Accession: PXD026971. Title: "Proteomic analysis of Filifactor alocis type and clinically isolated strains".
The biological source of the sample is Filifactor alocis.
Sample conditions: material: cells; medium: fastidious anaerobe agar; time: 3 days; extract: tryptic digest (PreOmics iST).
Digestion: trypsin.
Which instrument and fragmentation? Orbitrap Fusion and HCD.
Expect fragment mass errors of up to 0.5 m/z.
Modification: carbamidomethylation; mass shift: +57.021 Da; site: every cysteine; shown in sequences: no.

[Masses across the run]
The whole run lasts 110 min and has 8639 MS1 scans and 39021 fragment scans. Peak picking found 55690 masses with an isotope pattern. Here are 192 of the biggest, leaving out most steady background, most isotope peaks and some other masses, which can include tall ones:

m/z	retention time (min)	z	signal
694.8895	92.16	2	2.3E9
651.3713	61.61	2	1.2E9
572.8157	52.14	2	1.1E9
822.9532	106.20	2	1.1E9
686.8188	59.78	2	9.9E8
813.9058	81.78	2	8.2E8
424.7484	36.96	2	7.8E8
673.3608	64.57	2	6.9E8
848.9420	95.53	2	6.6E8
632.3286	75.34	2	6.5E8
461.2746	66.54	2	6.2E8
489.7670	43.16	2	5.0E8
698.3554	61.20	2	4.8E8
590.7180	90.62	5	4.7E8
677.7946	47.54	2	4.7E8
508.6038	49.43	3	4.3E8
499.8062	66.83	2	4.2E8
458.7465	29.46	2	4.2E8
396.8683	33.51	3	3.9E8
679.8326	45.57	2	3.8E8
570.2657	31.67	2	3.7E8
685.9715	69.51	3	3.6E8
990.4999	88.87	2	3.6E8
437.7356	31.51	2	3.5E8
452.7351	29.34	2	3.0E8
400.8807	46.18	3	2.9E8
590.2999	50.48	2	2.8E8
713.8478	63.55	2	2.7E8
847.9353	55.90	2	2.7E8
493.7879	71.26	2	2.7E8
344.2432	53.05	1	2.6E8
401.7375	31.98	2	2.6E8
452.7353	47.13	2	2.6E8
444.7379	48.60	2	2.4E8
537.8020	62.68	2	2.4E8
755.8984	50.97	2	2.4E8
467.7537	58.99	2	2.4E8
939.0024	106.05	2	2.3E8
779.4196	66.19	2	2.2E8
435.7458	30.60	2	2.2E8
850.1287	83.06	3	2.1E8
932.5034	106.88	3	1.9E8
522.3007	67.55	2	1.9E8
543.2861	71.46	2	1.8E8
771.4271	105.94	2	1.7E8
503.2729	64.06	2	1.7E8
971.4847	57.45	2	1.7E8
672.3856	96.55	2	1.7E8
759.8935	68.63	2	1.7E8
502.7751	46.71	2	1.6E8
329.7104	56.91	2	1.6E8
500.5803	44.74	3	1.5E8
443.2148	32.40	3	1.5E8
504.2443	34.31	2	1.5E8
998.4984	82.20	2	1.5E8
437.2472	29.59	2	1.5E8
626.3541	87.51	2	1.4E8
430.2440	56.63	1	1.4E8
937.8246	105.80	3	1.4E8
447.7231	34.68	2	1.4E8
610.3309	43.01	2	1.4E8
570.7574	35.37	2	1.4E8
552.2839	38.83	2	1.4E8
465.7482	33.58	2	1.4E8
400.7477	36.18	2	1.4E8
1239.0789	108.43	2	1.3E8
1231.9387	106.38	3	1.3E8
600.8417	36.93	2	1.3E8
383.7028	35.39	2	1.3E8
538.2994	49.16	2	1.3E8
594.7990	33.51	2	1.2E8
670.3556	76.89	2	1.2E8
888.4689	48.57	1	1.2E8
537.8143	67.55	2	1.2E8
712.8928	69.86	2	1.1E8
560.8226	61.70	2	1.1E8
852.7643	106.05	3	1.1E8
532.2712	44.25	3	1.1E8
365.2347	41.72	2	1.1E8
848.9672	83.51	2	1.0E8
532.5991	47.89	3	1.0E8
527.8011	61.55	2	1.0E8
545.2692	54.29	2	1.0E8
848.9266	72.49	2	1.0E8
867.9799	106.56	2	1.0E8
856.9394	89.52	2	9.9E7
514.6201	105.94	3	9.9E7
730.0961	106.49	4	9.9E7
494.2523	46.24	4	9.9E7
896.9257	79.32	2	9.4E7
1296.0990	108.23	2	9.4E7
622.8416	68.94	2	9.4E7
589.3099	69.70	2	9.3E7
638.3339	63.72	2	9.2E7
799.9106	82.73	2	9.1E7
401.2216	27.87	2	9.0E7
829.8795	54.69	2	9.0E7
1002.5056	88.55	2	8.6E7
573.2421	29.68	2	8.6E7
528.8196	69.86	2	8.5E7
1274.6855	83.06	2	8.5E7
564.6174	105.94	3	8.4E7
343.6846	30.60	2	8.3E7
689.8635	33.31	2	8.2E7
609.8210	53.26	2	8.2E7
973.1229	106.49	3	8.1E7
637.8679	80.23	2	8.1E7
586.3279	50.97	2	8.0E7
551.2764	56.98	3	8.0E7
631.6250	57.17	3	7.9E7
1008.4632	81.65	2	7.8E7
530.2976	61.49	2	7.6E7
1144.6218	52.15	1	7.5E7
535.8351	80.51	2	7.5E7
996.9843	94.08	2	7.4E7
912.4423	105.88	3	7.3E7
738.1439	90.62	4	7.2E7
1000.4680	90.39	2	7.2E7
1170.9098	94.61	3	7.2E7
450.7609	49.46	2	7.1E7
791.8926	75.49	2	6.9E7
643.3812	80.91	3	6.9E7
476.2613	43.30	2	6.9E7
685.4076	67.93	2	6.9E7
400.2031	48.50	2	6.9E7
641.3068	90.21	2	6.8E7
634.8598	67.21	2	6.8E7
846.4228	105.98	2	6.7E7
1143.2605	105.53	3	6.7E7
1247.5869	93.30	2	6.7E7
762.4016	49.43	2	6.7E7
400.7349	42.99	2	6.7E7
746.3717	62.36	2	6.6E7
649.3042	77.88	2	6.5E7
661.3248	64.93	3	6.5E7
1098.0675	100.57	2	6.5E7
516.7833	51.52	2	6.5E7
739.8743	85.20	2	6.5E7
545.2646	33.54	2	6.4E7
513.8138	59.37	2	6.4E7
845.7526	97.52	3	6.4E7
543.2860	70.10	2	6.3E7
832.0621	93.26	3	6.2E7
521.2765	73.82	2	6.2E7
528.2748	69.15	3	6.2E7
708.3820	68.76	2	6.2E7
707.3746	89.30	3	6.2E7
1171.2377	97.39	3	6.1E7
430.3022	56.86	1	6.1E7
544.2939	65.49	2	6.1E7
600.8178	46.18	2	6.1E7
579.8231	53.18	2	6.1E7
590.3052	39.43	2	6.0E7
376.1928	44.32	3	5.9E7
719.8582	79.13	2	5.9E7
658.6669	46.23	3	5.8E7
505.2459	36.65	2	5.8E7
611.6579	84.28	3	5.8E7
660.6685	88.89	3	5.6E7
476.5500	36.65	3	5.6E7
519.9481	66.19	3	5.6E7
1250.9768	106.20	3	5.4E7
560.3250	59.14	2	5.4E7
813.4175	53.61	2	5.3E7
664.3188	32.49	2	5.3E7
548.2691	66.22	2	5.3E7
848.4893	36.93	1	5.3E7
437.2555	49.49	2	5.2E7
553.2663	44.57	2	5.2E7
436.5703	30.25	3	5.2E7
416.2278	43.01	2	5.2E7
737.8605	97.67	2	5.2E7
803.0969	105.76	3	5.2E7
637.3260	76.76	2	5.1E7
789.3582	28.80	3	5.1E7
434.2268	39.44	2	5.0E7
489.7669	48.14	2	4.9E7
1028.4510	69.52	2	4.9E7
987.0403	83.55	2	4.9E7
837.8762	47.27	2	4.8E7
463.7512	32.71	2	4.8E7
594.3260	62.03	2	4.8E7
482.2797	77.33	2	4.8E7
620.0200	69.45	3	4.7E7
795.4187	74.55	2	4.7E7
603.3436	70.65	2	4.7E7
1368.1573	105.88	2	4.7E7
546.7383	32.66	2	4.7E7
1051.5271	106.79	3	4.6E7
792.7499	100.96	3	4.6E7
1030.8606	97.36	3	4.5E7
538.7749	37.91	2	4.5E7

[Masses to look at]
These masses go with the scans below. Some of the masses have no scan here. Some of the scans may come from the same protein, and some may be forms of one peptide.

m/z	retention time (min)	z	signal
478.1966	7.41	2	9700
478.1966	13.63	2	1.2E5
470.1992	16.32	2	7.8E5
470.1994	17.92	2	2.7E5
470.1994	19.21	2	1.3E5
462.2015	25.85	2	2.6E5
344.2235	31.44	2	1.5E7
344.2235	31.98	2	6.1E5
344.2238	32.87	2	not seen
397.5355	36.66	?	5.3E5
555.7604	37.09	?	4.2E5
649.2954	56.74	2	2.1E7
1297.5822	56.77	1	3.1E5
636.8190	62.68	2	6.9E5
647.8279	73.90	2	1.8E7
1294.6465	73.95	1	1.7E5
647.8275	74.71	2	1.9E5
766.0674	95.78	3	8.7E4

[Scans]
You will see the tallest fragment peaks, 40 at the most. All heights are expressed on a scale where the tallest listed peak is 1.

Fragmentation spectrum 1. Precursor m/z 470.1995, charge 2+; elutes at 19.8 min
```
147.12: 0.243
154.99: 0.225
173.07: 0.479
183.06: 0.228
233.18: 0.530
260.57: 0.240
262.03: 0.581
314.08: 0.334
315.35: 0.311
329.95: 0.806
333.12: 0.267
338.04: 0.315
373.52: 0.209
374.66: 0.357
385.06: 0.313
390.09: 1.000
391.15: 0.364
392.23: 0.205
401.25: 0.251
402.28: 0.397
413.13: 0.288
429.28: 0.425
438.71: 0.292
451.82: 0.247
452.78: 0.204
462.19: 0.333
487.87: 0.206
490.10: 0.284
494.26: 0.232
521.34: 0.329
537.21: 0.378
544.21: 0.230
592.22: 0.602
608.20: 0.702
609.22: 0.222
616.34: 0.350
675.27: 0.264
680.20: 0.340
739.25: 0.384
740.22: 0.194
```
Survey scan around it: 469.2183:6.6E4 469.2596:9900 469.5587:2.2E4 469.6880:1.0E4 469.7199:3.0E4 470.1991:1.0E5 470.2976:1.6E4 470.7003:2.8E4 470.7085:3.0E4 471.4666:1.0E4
Best candidate: EAMAM(ox)GADK
Estimated confidence: 85%
Other contenders: EAM(ox)AMGADK [10%]
From: Electron transfer flavoprotein small subunit (HMPREF0389_00743, D6GPX0)
Explained peaks (first sequence): y1 = 147.12, a2 = 173.07, b2-18 = 183.06, y2 = 262.03, b3-18 = 314.08, y3 = 333.12, b4-18 = 385.06, y4 = 390.09, y4 iso1 = 391.15, y5 = 537.21, y6 = 608.20, y6 iso1 = 609.22, y7 = 739.25, y7 iso1 = 740.22

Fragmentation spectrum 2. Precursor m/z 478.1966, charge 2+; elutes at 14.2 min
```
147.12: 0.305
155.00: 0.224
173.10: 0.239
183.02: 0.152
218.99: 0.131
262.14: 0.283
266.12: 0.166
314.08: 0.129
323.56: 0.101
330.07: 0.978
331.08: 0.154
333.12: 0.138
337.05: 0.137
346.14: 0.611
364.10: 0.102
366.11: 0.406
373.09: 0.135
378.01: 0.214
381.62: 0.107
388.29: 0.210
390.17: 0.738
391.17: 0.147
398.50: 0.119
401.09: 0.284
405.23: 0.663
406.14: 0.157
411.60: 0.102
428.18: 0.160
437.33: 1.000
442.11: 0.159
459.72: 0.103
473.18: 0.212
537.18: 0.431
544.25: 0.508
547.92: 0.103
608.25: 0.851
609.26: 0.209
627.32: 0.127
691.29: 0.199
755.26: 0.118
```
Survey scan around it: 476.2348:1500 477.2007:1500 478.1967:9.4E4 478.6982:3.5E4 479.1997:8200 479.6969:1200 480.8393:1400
Compared with scan 1, the neutral mass is about 15.99 Da heavier. Shared peaks include scan 1's y1, y2, y3, y4, y5 and y6. Moved by the same mass: that scan's y7 to 755.26.
Best candidate: EAM(ox)AM(ox)GADK
Estimated confidence: 99%
From: Electron transfer flavoprotein small subunit (HMPREF0389_00743, D6GPX0)
Explained peaks: y1 = 147.12, a2 = 173.10, b2-18 = 183.02, y2 = 262.14, b3-18 = 330.07, y3 = 333.12, y4 = 390.17, y4 iso1 = 391.17, b4-18 = 401.09, y5 = 537.18, y6 = 608.25, y6 iso1 = 609.26, y7 = 755.26

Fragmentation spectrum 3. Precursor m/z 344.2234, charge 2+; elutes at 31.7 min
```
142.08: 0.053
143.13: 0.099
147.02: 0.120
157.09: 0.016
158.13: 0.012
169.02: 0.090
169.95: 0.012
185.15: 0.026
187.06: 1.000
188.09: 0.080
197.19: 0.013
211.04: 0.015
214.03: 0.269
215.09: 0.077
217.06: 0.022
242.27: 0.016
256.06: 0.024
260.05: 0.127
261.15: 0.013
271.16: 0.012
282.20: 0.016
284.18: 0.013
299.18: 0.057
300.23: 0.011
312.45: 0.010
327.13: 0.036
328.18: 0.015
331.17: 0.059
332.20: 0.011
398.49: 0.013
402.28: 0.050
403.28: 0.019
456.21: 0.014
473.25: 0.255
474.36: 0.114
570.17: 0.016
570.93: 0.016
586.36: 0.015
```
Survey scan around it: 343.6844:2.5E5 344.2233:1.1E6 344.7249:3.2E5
Best candidate: TIAAALK
Estimated confidence: 98%
From: Electron transfer flavoprotein small subunit (HMPREF0389_00743, D6GPX0)
Explained peaks: y1 = 147.02, a2 = 187.06, b2 = 215.09, y2 = 260.05, y3 = 331.17, y4 = 402.28, y4 iso1 = 403.28, y5 = 473.25

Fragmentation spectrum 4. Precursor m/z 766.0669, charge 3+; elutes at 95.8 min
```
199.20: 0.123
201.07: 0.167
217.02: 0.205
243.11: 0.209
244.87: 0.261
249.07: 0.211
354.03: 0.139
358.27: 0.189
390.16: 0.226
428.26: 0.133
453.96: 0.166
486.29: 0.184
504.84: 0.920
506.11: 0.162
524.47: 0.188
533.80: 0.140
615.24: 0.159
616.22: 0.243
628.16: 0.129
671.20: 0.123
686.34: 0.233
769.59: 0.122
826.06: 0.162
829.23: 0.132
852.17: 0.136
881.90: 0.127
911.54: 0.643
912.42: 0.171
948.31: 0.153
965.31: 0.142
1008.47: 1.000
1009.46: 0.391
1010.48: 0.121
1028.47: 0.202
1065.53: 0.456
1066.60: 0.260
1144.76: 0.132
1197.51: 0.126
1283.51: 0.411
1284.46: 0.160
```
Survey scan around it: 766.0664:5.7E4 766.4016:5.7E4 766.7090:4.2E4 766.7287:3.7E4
Best candidate: DEIGAEVTVVSMGPPQAEVVLR
Estimated confidence: 90%
From: Electron transfer flavoprotein small subunit (HMPREF0389_00743, D6GPX0)
Explained peaks: a2 = 217.02, b2 = 244.87, b3 = 358.27, y4 = 486.29, y9^2 = 504.84, y5 or b6 = 615.24, b12^2 = 616.22, y6 = 686.34, y8 = 911.54, y8 iso1 = 912.42, y9 = 1008.47, y9 iso1 = 1009.46, y10 = 1065.53, y10 iso1 = 1066.60, y12 = 1283.51, y12 iso1 = 1284.46

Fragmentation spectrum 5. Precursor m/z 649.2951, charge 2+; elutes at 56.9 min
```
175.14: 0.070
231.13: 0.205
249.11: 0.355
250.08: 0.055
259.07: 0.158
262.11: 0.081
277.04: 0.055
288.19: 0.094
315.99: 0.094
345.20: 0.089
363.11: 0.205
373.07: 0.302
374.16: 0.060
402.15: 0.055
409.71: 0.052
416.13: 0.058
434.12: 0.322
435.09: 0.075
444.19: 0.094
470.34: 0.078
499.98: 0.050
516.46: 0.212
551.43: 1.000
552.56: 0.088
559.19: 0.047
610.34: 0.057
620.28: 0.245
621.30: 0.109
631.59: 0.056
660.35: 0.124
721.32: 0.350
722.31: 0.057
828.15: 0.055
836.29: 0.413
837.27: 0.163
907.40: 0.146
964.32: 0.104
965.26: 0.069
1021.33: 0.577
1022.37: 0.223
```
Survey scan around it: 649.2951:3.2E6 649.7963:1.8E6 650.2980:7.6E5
Best candidate: EFGGADTWATSR
Estimated confidence: 99%
From: Electron transfer flavoprotein small subunit (HMPREF0389_00743, D6GPX0)
Explained peaks: y1 = 175.14, a2 = 249.11, b2-18 = 259.07, y2 = 262.11, b2 = 277.04, b3-18 = 315.99, y3-18 = 345.20, y3 = 363.11, b4-18 = 373.07, b4-18 iso1 = 374.16, y7-18^2 = 409.71, y4-18 = 416.13, y4 = 434.12, y4 iso1 = 435.09, b5-18 = 444.19, b6-18 = 559.19, y5 = 620.28, y5 iso1 = 621.30, y6 = 721.32, y6 iso1 = 722.31, y7 = 836.29, y7 iso1 = 837.27, y8 = 907.40, y9 = 964.32, y9 iso1 = 965.26, y10 = 1021.33, y10 iso1 = 1022.37

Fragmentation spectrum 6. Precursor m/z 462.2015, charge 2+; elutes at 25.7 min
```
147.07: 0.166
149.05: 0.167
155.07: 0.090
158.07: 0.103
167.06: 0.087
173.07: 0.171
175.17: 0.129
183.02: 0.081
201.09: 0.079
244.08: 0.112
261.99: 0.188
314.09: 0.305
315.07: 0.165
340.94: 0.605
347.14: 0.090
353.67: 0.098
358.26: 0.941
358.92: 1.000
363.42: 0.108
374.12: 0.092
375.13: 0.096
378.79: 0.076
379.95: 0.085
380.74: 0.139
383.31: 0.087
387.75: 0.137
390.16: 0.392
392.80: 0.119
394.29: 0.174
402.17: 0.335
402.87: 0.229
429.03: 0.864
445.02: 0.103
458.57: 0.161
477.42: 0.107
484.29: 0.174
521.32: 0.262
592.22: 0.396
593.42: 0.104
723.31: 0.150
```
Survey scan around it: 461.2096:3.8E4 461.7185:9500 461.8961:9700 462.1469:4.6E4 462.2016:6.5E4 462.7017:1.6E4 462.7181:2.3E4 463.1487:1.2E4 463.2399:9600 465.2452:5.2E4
Against scan 1, the neutral mass is about 16.00 Da lighter. The peaks in common include scan 1's y1, y2 and y4. Moved by the same mass: scan 1's y5 to 521.32, y6 to 592.22, y7 to 723.31.
Best candidate: EAMAMGADK
Estimated confidence: 99%
From: Electron transfer flavoprotein small subunit (HMPREF0389_00743, D6GPX0)
Explained peaks: y1 = 147.07, a2 = 173.07, b2-18 = 183.02, b2 = 201.09, y2-18 = 244.08, y2 = 261.99, b3-18 = 314.09, a4 = 375.13, y4 = 390.16, y5 = 521.32, y6 = 592.22, y6 iso1 = 593.42, y7 = 723.31

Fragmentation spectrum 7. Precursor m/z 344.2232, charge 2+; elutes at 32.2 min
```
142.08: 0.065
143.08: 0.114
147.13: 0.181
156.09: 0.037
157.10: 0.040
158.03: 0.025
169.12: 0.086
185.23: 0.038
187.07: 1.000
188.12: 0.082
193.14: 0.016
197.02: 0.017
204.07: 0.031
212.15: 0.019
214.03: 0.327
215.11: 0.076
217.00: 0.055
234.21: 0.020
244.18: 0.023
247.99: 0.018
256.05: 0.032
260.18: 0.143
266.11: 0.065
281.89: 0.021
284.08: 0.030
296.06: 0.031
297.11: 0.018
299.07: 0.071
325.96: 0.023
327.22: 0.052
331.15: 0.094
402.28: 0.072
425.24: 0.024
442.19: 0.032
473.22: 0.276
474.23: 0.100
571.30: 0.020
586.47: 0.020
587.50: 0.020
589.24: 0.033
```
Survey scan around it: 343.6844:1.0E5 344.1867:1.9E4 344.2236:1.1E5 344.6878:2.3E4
Same precursor as scan 3 and at about the same time. Shared peaks include scan 3's y1, y2, y3, y4 and y5.
Best candidate: TIAAALK
Estimated confidence: 95%
From: Electron transfer flavoprotein small subunit (HMPREF0389_00743, D6GPX0)
Explained peaks: y1 = 147.13, a2 = 187.07, y2 = 260.18, y3 = 331.15, y4 = 402.28, y5 = 473.22, y5 iso1 = 474.23, y6 = 586.47

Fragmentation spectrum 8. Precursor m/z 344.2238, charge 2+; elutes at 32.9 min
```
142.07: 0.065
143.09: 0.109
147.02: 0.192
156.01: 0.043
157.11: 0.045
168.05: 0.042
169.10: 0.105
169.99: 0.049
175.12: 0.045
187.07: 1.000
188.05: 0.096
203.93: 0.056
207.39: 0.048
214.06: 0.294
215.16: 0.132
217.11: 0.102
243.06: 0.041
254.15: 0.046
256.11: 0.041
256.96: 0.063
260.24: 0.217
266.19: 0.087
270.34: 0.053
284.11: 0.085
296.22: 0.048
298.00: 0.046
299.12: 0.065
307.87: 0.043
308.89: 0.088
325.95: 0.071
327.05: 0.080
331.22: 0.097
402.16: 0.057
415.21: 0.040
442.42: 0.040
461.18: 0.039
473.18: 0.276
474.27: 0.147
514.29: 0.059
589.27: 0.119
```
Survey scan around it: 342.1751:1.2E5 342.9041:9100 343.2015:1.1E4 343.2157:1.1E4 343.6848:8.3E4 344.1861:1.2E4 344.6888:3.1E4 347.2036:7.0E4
The same precursor as scan 3. The peaks in common include that scan's y1, y2, y3, y4 and y5.
Best candidate: TIAAALK
Estimated confidence: 90%
From: Electron transfer flavoprotein small subunit (HMPREF0389_00743, D6GPX0)
Explained peaks: y1 = 147.02, a2 = 187.07, y2-17 = 243.06, y2 = 260.24, y3 = 331.22, y4 = 402.16, y5 = 473.18

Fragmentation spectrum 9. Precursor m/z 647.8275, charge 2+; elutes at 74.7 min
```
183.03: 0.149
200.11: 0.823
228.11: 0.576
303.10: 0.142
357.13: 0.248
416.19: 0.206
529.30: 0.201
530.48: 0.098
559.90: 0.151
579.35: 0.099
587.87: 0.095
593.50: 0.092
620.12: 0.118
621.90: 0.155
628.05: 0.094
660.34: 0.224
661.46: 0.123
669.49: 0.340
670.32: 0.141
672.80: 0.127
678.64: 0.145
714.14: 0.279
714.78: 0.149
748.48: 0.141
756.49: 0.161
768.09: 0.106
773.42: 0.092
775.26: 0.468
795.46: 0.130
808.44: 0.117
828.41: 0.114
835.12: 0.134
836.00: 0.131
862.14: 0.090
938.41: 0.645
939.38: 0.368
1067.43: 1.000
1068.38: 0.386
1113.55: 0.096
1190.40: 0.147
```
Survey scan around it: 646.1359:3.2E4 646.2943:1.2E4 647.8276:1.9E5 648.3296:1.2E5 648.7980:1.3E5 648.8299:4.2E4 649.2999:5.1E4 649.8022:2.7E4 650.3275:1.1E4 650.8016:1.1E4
Best candidate: NLEYDMIIAGR
Estimated confidence: 99%
From: Electron transfer flavoprotein small subunit (HMPREF0389_00743, D6GPX0)
Explained peaks: a2 = 200.11, b2 = 228.11, y3 = 303.10, b3 = 357.13, y4 = 416.19, y5 = 529.30, y6 = 660.34, y6 iso1 = 661.46, y7 = 775.26, y8 = 938.41, y8 iso1 = 939.38, y9 = 1067.43, y9 iso1 = 1068.38

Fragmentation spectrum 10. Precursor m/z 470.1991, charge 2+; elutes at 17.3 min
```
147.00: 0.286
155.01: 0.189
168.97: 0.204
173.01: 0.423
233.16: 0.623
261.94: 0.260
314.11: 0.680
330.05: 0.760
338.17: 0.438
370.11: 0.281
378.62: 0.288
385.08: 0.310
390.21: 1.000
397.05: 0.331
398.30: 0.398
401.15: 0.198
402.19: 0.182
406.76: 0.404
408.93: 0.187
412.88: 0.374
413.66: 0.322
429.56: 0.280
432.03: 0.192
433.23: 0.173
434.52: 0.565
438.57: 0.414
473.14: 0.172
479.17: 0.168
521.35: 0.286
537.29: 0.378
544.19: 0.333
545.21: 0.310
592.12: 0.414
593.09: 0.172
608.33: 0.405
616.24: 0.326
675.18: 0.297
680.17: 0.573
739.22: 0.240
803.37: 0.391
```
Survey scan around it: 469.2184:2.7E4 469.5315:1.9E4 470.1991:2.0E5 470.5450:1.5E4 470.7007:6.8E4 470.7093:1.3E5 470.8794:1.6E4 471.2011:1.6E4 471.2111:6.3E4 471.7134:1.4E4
Same precursor as scan 1, but 3 min earlier. The peaks in common include that scan's y1, y2, y4, y5, y6 and y7.
Best candidate: EAMAM(ox)GADK
Estimated confidence: 65%
Other contenders: EAM(ox)AMGADK [30%]
From: Electron transfer flavoprotein small subunit (HMPREF0389_00743, D6GPX0)
Explained peaks (first sequence): y1 = 147.00, a2 = 173.01, y2 = 261.94, b3-18 = 314.11, y7^2 = 370.11, y4 = 390.21, y5 = 537.29, y6 = 608.33, y7 = 739.22

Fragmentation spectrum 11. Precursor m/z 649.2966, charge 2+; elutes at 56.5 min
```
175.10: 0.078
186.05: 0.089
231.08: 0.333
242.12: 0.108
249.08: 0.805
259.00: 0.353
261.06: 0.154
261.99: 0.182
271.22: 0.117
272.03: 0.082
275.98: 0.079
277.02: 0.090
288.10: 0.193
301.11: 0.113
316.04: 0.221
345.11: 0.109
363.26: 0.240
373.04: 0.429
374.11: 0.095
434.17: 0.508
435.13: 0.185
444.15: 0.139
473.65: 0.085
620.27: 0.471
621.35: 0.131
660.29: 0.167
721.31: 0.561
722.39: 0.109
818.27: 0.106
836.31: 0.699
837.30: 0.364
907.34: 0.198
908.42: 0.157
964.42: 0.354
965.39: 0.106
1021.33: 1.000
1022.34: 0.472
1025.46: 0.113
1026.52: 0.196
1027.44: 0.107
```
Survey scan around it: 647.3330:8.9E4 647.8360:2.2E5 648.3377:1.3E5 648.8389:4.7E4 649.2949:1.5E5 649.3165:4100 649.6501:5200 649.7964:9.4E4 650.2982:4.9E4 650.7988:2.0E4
Same precursor as scan 5 and at about the same time. Recurring here: scan 5's y3, y4, y5, y6, y7, y8, y9 and y10.
Best candidate: EFGGADTWATSR
Estimated confidence: 99%
From: Electron transfer flavoprotein small subunit (HMPREF0389_00743, D6GPX0)
Explained peaks: y1 = 175.10, a2 = 249.08, b2-18 = 259.00, y2 = 261.99, b2 = 277.02, b3-18 = 316.04, y3-18 = 345.11, y3 = 363.26, b4-18 = 373.04, b4-18 iso1 = 374.11, y4 = 434.17, y4 iso1 = 435.13, b5-18 = 444.15, y9-18^2 = 473.65, y5 = 620.27, y5 iso1 = 621.35, b7-18 = 660.29, y6 = 721.31, y6 iso1 = 722.39, y7-18 = 818.27, y7 = 836.31, y7 iso1 = 837.30, y8 = 907.34, y9 = 964.42, y9 iso1 = 965.39, y10 = 1021.33, y10 iso1 = 1022.34

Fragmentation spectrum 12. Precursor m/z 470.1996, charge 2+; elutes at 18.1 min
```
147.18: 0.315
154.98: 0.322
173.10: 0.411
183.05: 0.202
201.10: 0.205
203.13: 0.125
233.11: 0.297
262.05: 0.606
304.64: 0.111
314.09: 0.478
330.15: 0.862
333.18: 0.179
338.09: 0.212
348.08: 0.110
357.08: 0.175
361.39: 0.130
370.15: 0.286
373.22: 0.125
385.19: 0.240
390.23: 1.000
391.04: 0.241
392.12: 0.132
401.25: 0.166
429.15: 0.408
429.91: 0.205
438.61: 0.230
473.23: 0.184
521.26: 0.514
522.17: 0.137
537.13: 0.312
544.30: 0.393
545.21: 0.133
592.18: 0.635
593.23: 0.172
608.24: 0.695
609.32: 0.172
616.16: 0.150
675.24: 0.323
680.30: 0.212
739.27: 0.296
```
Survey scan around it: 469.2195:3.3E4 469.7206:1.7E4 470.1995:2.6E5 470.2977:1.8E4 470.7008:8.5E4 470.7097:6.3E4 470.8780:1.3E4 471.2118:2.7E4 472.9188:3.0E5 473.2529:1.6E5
The same precursor as scan 1, but 2 min earlier. A modification may sit on another residue here, which would move the fragments between the two sites. The peaks in common include scan 1's y1, y2, y3, y4 and y7.
Best candidate: EAM(ox)AMGADK
Estimated confidence: 70%
Other contenders: EAMAM(ox)GADK [30%]
From: Electron transfer flavoprotein small subunit (HMPREF0389_00743, D6GPX0)
Explained peaks (first sequence): y1 = 147.18, a2 = 173.10, b2-18 = 183.05, b2 = 201.10, y2 = 262.05, b3-18 = 330.15, y3 = 333.18, b3 = 348.08, y7^2 = 370.15, y4-17 = 373.22, y4 = 390.23, y4 iso1 = 391.04, b4-18 = 401.25, y5 = 521.26, y5 iso1 = 522.17, y6 = 592.18, y6 iso1 = 593.23, y7 = 739.27

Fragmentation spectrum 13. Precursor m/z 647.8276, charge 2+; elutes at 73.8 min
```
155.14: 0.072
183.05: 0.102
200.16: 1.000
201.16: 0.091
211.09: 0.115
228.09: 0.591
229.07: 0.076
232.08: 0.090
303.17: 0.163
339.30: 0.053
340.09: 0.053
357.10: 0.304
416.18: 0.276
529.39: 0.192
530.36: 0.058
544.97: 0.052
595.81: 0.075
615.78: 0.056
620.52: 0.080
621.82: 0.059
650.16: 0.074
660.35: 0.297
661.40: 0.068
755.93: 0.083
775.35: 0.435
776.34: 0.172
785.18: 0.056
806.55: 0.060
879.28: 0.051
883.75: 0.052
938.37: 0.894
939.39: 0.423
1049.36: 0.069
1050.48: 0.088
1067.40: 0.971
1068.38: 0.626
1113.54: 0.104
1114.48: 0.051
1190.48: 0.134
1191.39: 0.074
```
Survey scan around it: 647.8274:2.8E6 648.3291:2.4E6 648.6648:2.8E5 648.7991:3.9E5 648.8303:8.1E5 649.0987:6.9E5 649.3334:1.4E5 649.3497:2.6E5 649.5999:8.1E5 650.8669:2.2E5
The same precursor as scan 9. Shared peaks include that scan's b3, y3, y4, y5, y6, y7, y8 and y9.
Best candidate: NLEYDMIIAGR
Estimated confidence: 99%
From: Electron transfer flavoprotein small subunit (HMPREF0389_00743, D6GPX0)
Explained peaks: a2 = 200.16, b2-17 = 211.09, b2 = 228.09, y2 = 232.08, y3 = 303.17, b3 = 357.10, y4 = 416.18, y5 = 529.39, y5 iso1 = 530.36, y6 = 660.35, y6 iso1 = 661.40, y7 = 775.35, y7 iso1 = 776.34, b7 = 879.28, y8 = 938.37, y8 iso1 = 939.39, y9-18 = 1049.36, y9-17 = 1050.48, y9 = 1067.40, y9 iso1 = 1068.38

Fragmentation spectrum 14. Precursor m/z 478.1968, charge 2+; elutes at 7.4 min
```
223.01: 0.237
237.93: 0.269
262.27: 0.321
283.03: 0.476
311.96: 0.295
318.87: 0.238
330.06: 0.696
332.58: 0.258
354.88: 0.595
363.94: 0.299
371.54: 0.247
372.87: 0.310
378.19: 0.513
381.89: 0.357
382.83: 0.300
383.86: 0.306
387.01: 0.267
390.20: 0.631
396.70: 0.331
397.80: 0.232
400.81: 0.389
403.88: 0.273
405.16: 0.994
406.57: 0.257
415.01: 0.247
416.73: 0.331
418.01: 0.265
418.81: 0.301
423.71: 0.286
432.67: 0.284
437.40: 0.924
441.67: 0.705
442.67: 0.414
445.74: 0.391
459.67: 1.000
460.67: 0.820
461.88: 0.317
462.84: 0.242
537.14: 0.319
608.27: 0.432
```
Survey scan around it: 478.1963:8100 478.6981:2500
The same precursor as scan 2, but 7 min earlier. The peaks in common include scan 2's y2, y4, y5 and y6.
Best candidate: EAM(ox)AM(ox)GADK
Estimated confidence: 99%
From: Electron transfer flavoprotein small subunit (HMPREF0389_00743, D6GPX0)
Explained peaks: y2 = 262.27, b3-18 = 330.06, y7^2 = 378.19, y4 = 390.20, y5 = 537.14, y6 = 608.27

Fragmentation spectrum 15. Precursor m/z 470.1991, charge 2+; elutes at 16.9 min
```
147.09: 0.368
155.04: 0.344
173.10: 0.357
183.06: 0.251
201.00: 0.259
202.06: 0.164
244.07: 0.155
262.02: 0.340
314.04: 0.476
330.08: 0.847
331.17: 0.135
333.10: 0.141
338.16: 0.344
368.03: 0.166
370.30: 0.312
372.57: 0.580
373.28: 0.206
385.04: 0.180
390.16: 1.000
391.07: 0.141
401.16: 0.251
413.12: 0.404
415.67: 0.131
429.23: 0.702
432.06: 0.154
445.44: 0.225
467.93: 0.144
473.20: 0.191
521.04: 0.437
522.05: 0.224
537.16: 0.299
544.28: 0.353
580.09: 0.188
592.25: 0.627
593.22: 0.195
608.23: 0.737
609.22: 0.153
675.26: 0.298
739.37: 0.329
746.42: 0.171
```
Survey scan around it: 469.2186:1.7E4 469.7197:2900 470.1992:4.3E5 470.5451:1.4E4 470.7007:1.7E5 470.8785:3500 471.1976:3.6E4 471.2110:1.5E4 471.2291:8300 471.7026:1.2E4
The same precursor as scan 1, but 3 min earlier. A modification may sit on another residue here, which would move the fragments between the two sites. Shared peaks include scan 1's y1, y2, y3, y4 and y7.
Best candidate: EAM(ox)AMGADK
Estimated confidence: 75%
Other contenders: EAMAM(ox)GADK [25%]
From: Electron transfer flavoprotein small subunit (HMPREF0389_00743, D6GPX0)
Explained peaks (first sequence): y1 = 147.09, a2 = 173.10, b2-18 = 183.06, b2 = 201.00, y2-18 = 244.07, y2 = 262.02, b3-18 = 330.08, y3 = 333.10, y7^2 = 370.30, y4 = 390.16, y4 iso1 = 391.07, b4-18 = 401.16, y5 = 521.04, y6 = 592.25, y6 iso1 = 593.22, y7 = 739.37

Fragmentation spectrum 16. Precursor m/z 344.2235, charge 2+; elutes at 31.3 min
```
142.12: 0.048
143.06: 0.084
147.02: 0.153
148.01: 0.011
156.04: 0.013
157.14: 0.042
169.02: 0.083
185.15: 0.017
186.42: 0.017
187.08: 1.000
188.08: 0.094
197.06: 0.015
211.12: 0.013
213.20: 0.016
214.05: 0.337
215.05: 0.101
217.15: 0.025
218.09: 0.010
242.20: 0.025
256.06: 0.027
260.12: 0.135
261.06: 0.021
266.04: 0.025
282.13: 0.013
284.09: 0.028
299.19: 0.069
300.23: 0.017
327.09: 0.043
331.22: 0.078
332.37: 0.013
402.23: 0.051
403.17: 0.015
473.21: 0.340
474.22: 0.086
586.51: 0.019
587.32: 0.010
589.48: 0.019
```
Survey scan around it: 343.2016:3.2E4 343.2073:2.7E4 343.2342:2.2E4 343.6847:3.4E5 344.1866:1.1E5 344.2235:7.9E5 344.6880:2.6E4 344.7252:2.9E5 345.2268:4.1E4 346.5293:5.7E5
The same precursor as scan 3 and at about the same time. Shared peaks include scan 3's b2, y1, y2, y3, y4 and y5.
Best candidate: TIAAALK
Estimated confidence: 95%
From: Electron transfer flavoprotein small subunit (HMPREF0389_00743, D6GPX0)
Explained peaks: y1 = 147.02, a2 = 187.08, b2 = 215.05, y2-18 = 242.20, y2 = 260.12, y3 = 331.22, y4 = 402.23, y4 iso1 = 403.17, y5 = 473.21, y5 iso1 = 474.22

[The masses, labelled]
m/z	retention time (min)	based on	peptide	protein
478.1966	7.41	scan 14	EAM(ox)AM(ox)GADK	Electron transfer flavoprotein small subunit (D6GPX0)
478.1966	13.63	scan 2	EAM(ox)AM(ox)GADK	Electron transfer flavoprotein small subunit (D6GPX0)
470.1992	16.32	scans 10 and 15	EAM(ox)AMGADK (site uncertain)	Electron transfer flavoprotein small subunit (D6GPX0)
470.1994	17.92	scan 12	EAM(ox)AMGADK (site uncertain)	Electron transfer flavoprotein small subunit (D6GPX0)
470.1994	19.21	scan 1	EAMAM(ox)GADK (site uncertain)	Electron transfer flavoprotein small subunit (D6GPX0)
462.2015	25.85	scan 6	EAMAMGADK	Electron transfer flavoprotein small subunit (D6GPX0)
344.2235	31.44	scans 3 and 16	TIAAALK	Electron transfer flavoprotein small subunit (D6GPX0)
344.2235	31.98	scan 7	TIAAALK	Electron transfer flavoprotein small subunit (D6GPX0)
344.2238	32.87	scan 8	TIAAALK	Electron transfer flavoprotein small subunit (D6GPX0)
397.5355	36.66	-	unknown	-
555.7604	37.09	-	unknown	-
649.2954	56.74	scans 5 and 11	EFGGADTWATSR	Electron transfer flavoprotein small subunit (D6GPX0)
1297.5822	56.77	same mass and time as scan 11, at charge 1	EFGGADTWATSR	Electron transfer flavoprotein small subunit (D6GPX0)
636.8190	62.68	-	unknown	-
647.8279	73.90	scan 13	NLEYDMIIAGR	Electron transfer flavoprotein small subunit (D6GPX0)
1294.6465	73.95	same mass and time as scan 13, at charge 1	NLEYDMIIAGR	Electron transfer flavoprotein small subunit (D6GPX0)
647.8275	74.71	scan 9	NLEYDMIIAGR	Electron transfer flavoprotein small subunit (D6GPX0)
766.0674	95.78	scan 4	DEIGAEVTVVSMGPPQAEVVLR	Electron transfer flavoprotein small subunit (D6GPX0)

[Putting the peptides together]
- Scans 1, 2, 3, 4, 5, 6, 7, 8, 9, 10, 11, 12, 13, 14, 15 and 16: 5 peptides of Electron transfer flavoprotein small subunit (HMPREF0389_00743, D6GPX0). These scans cover residues 50-80 and 88-117 of its 260 residues.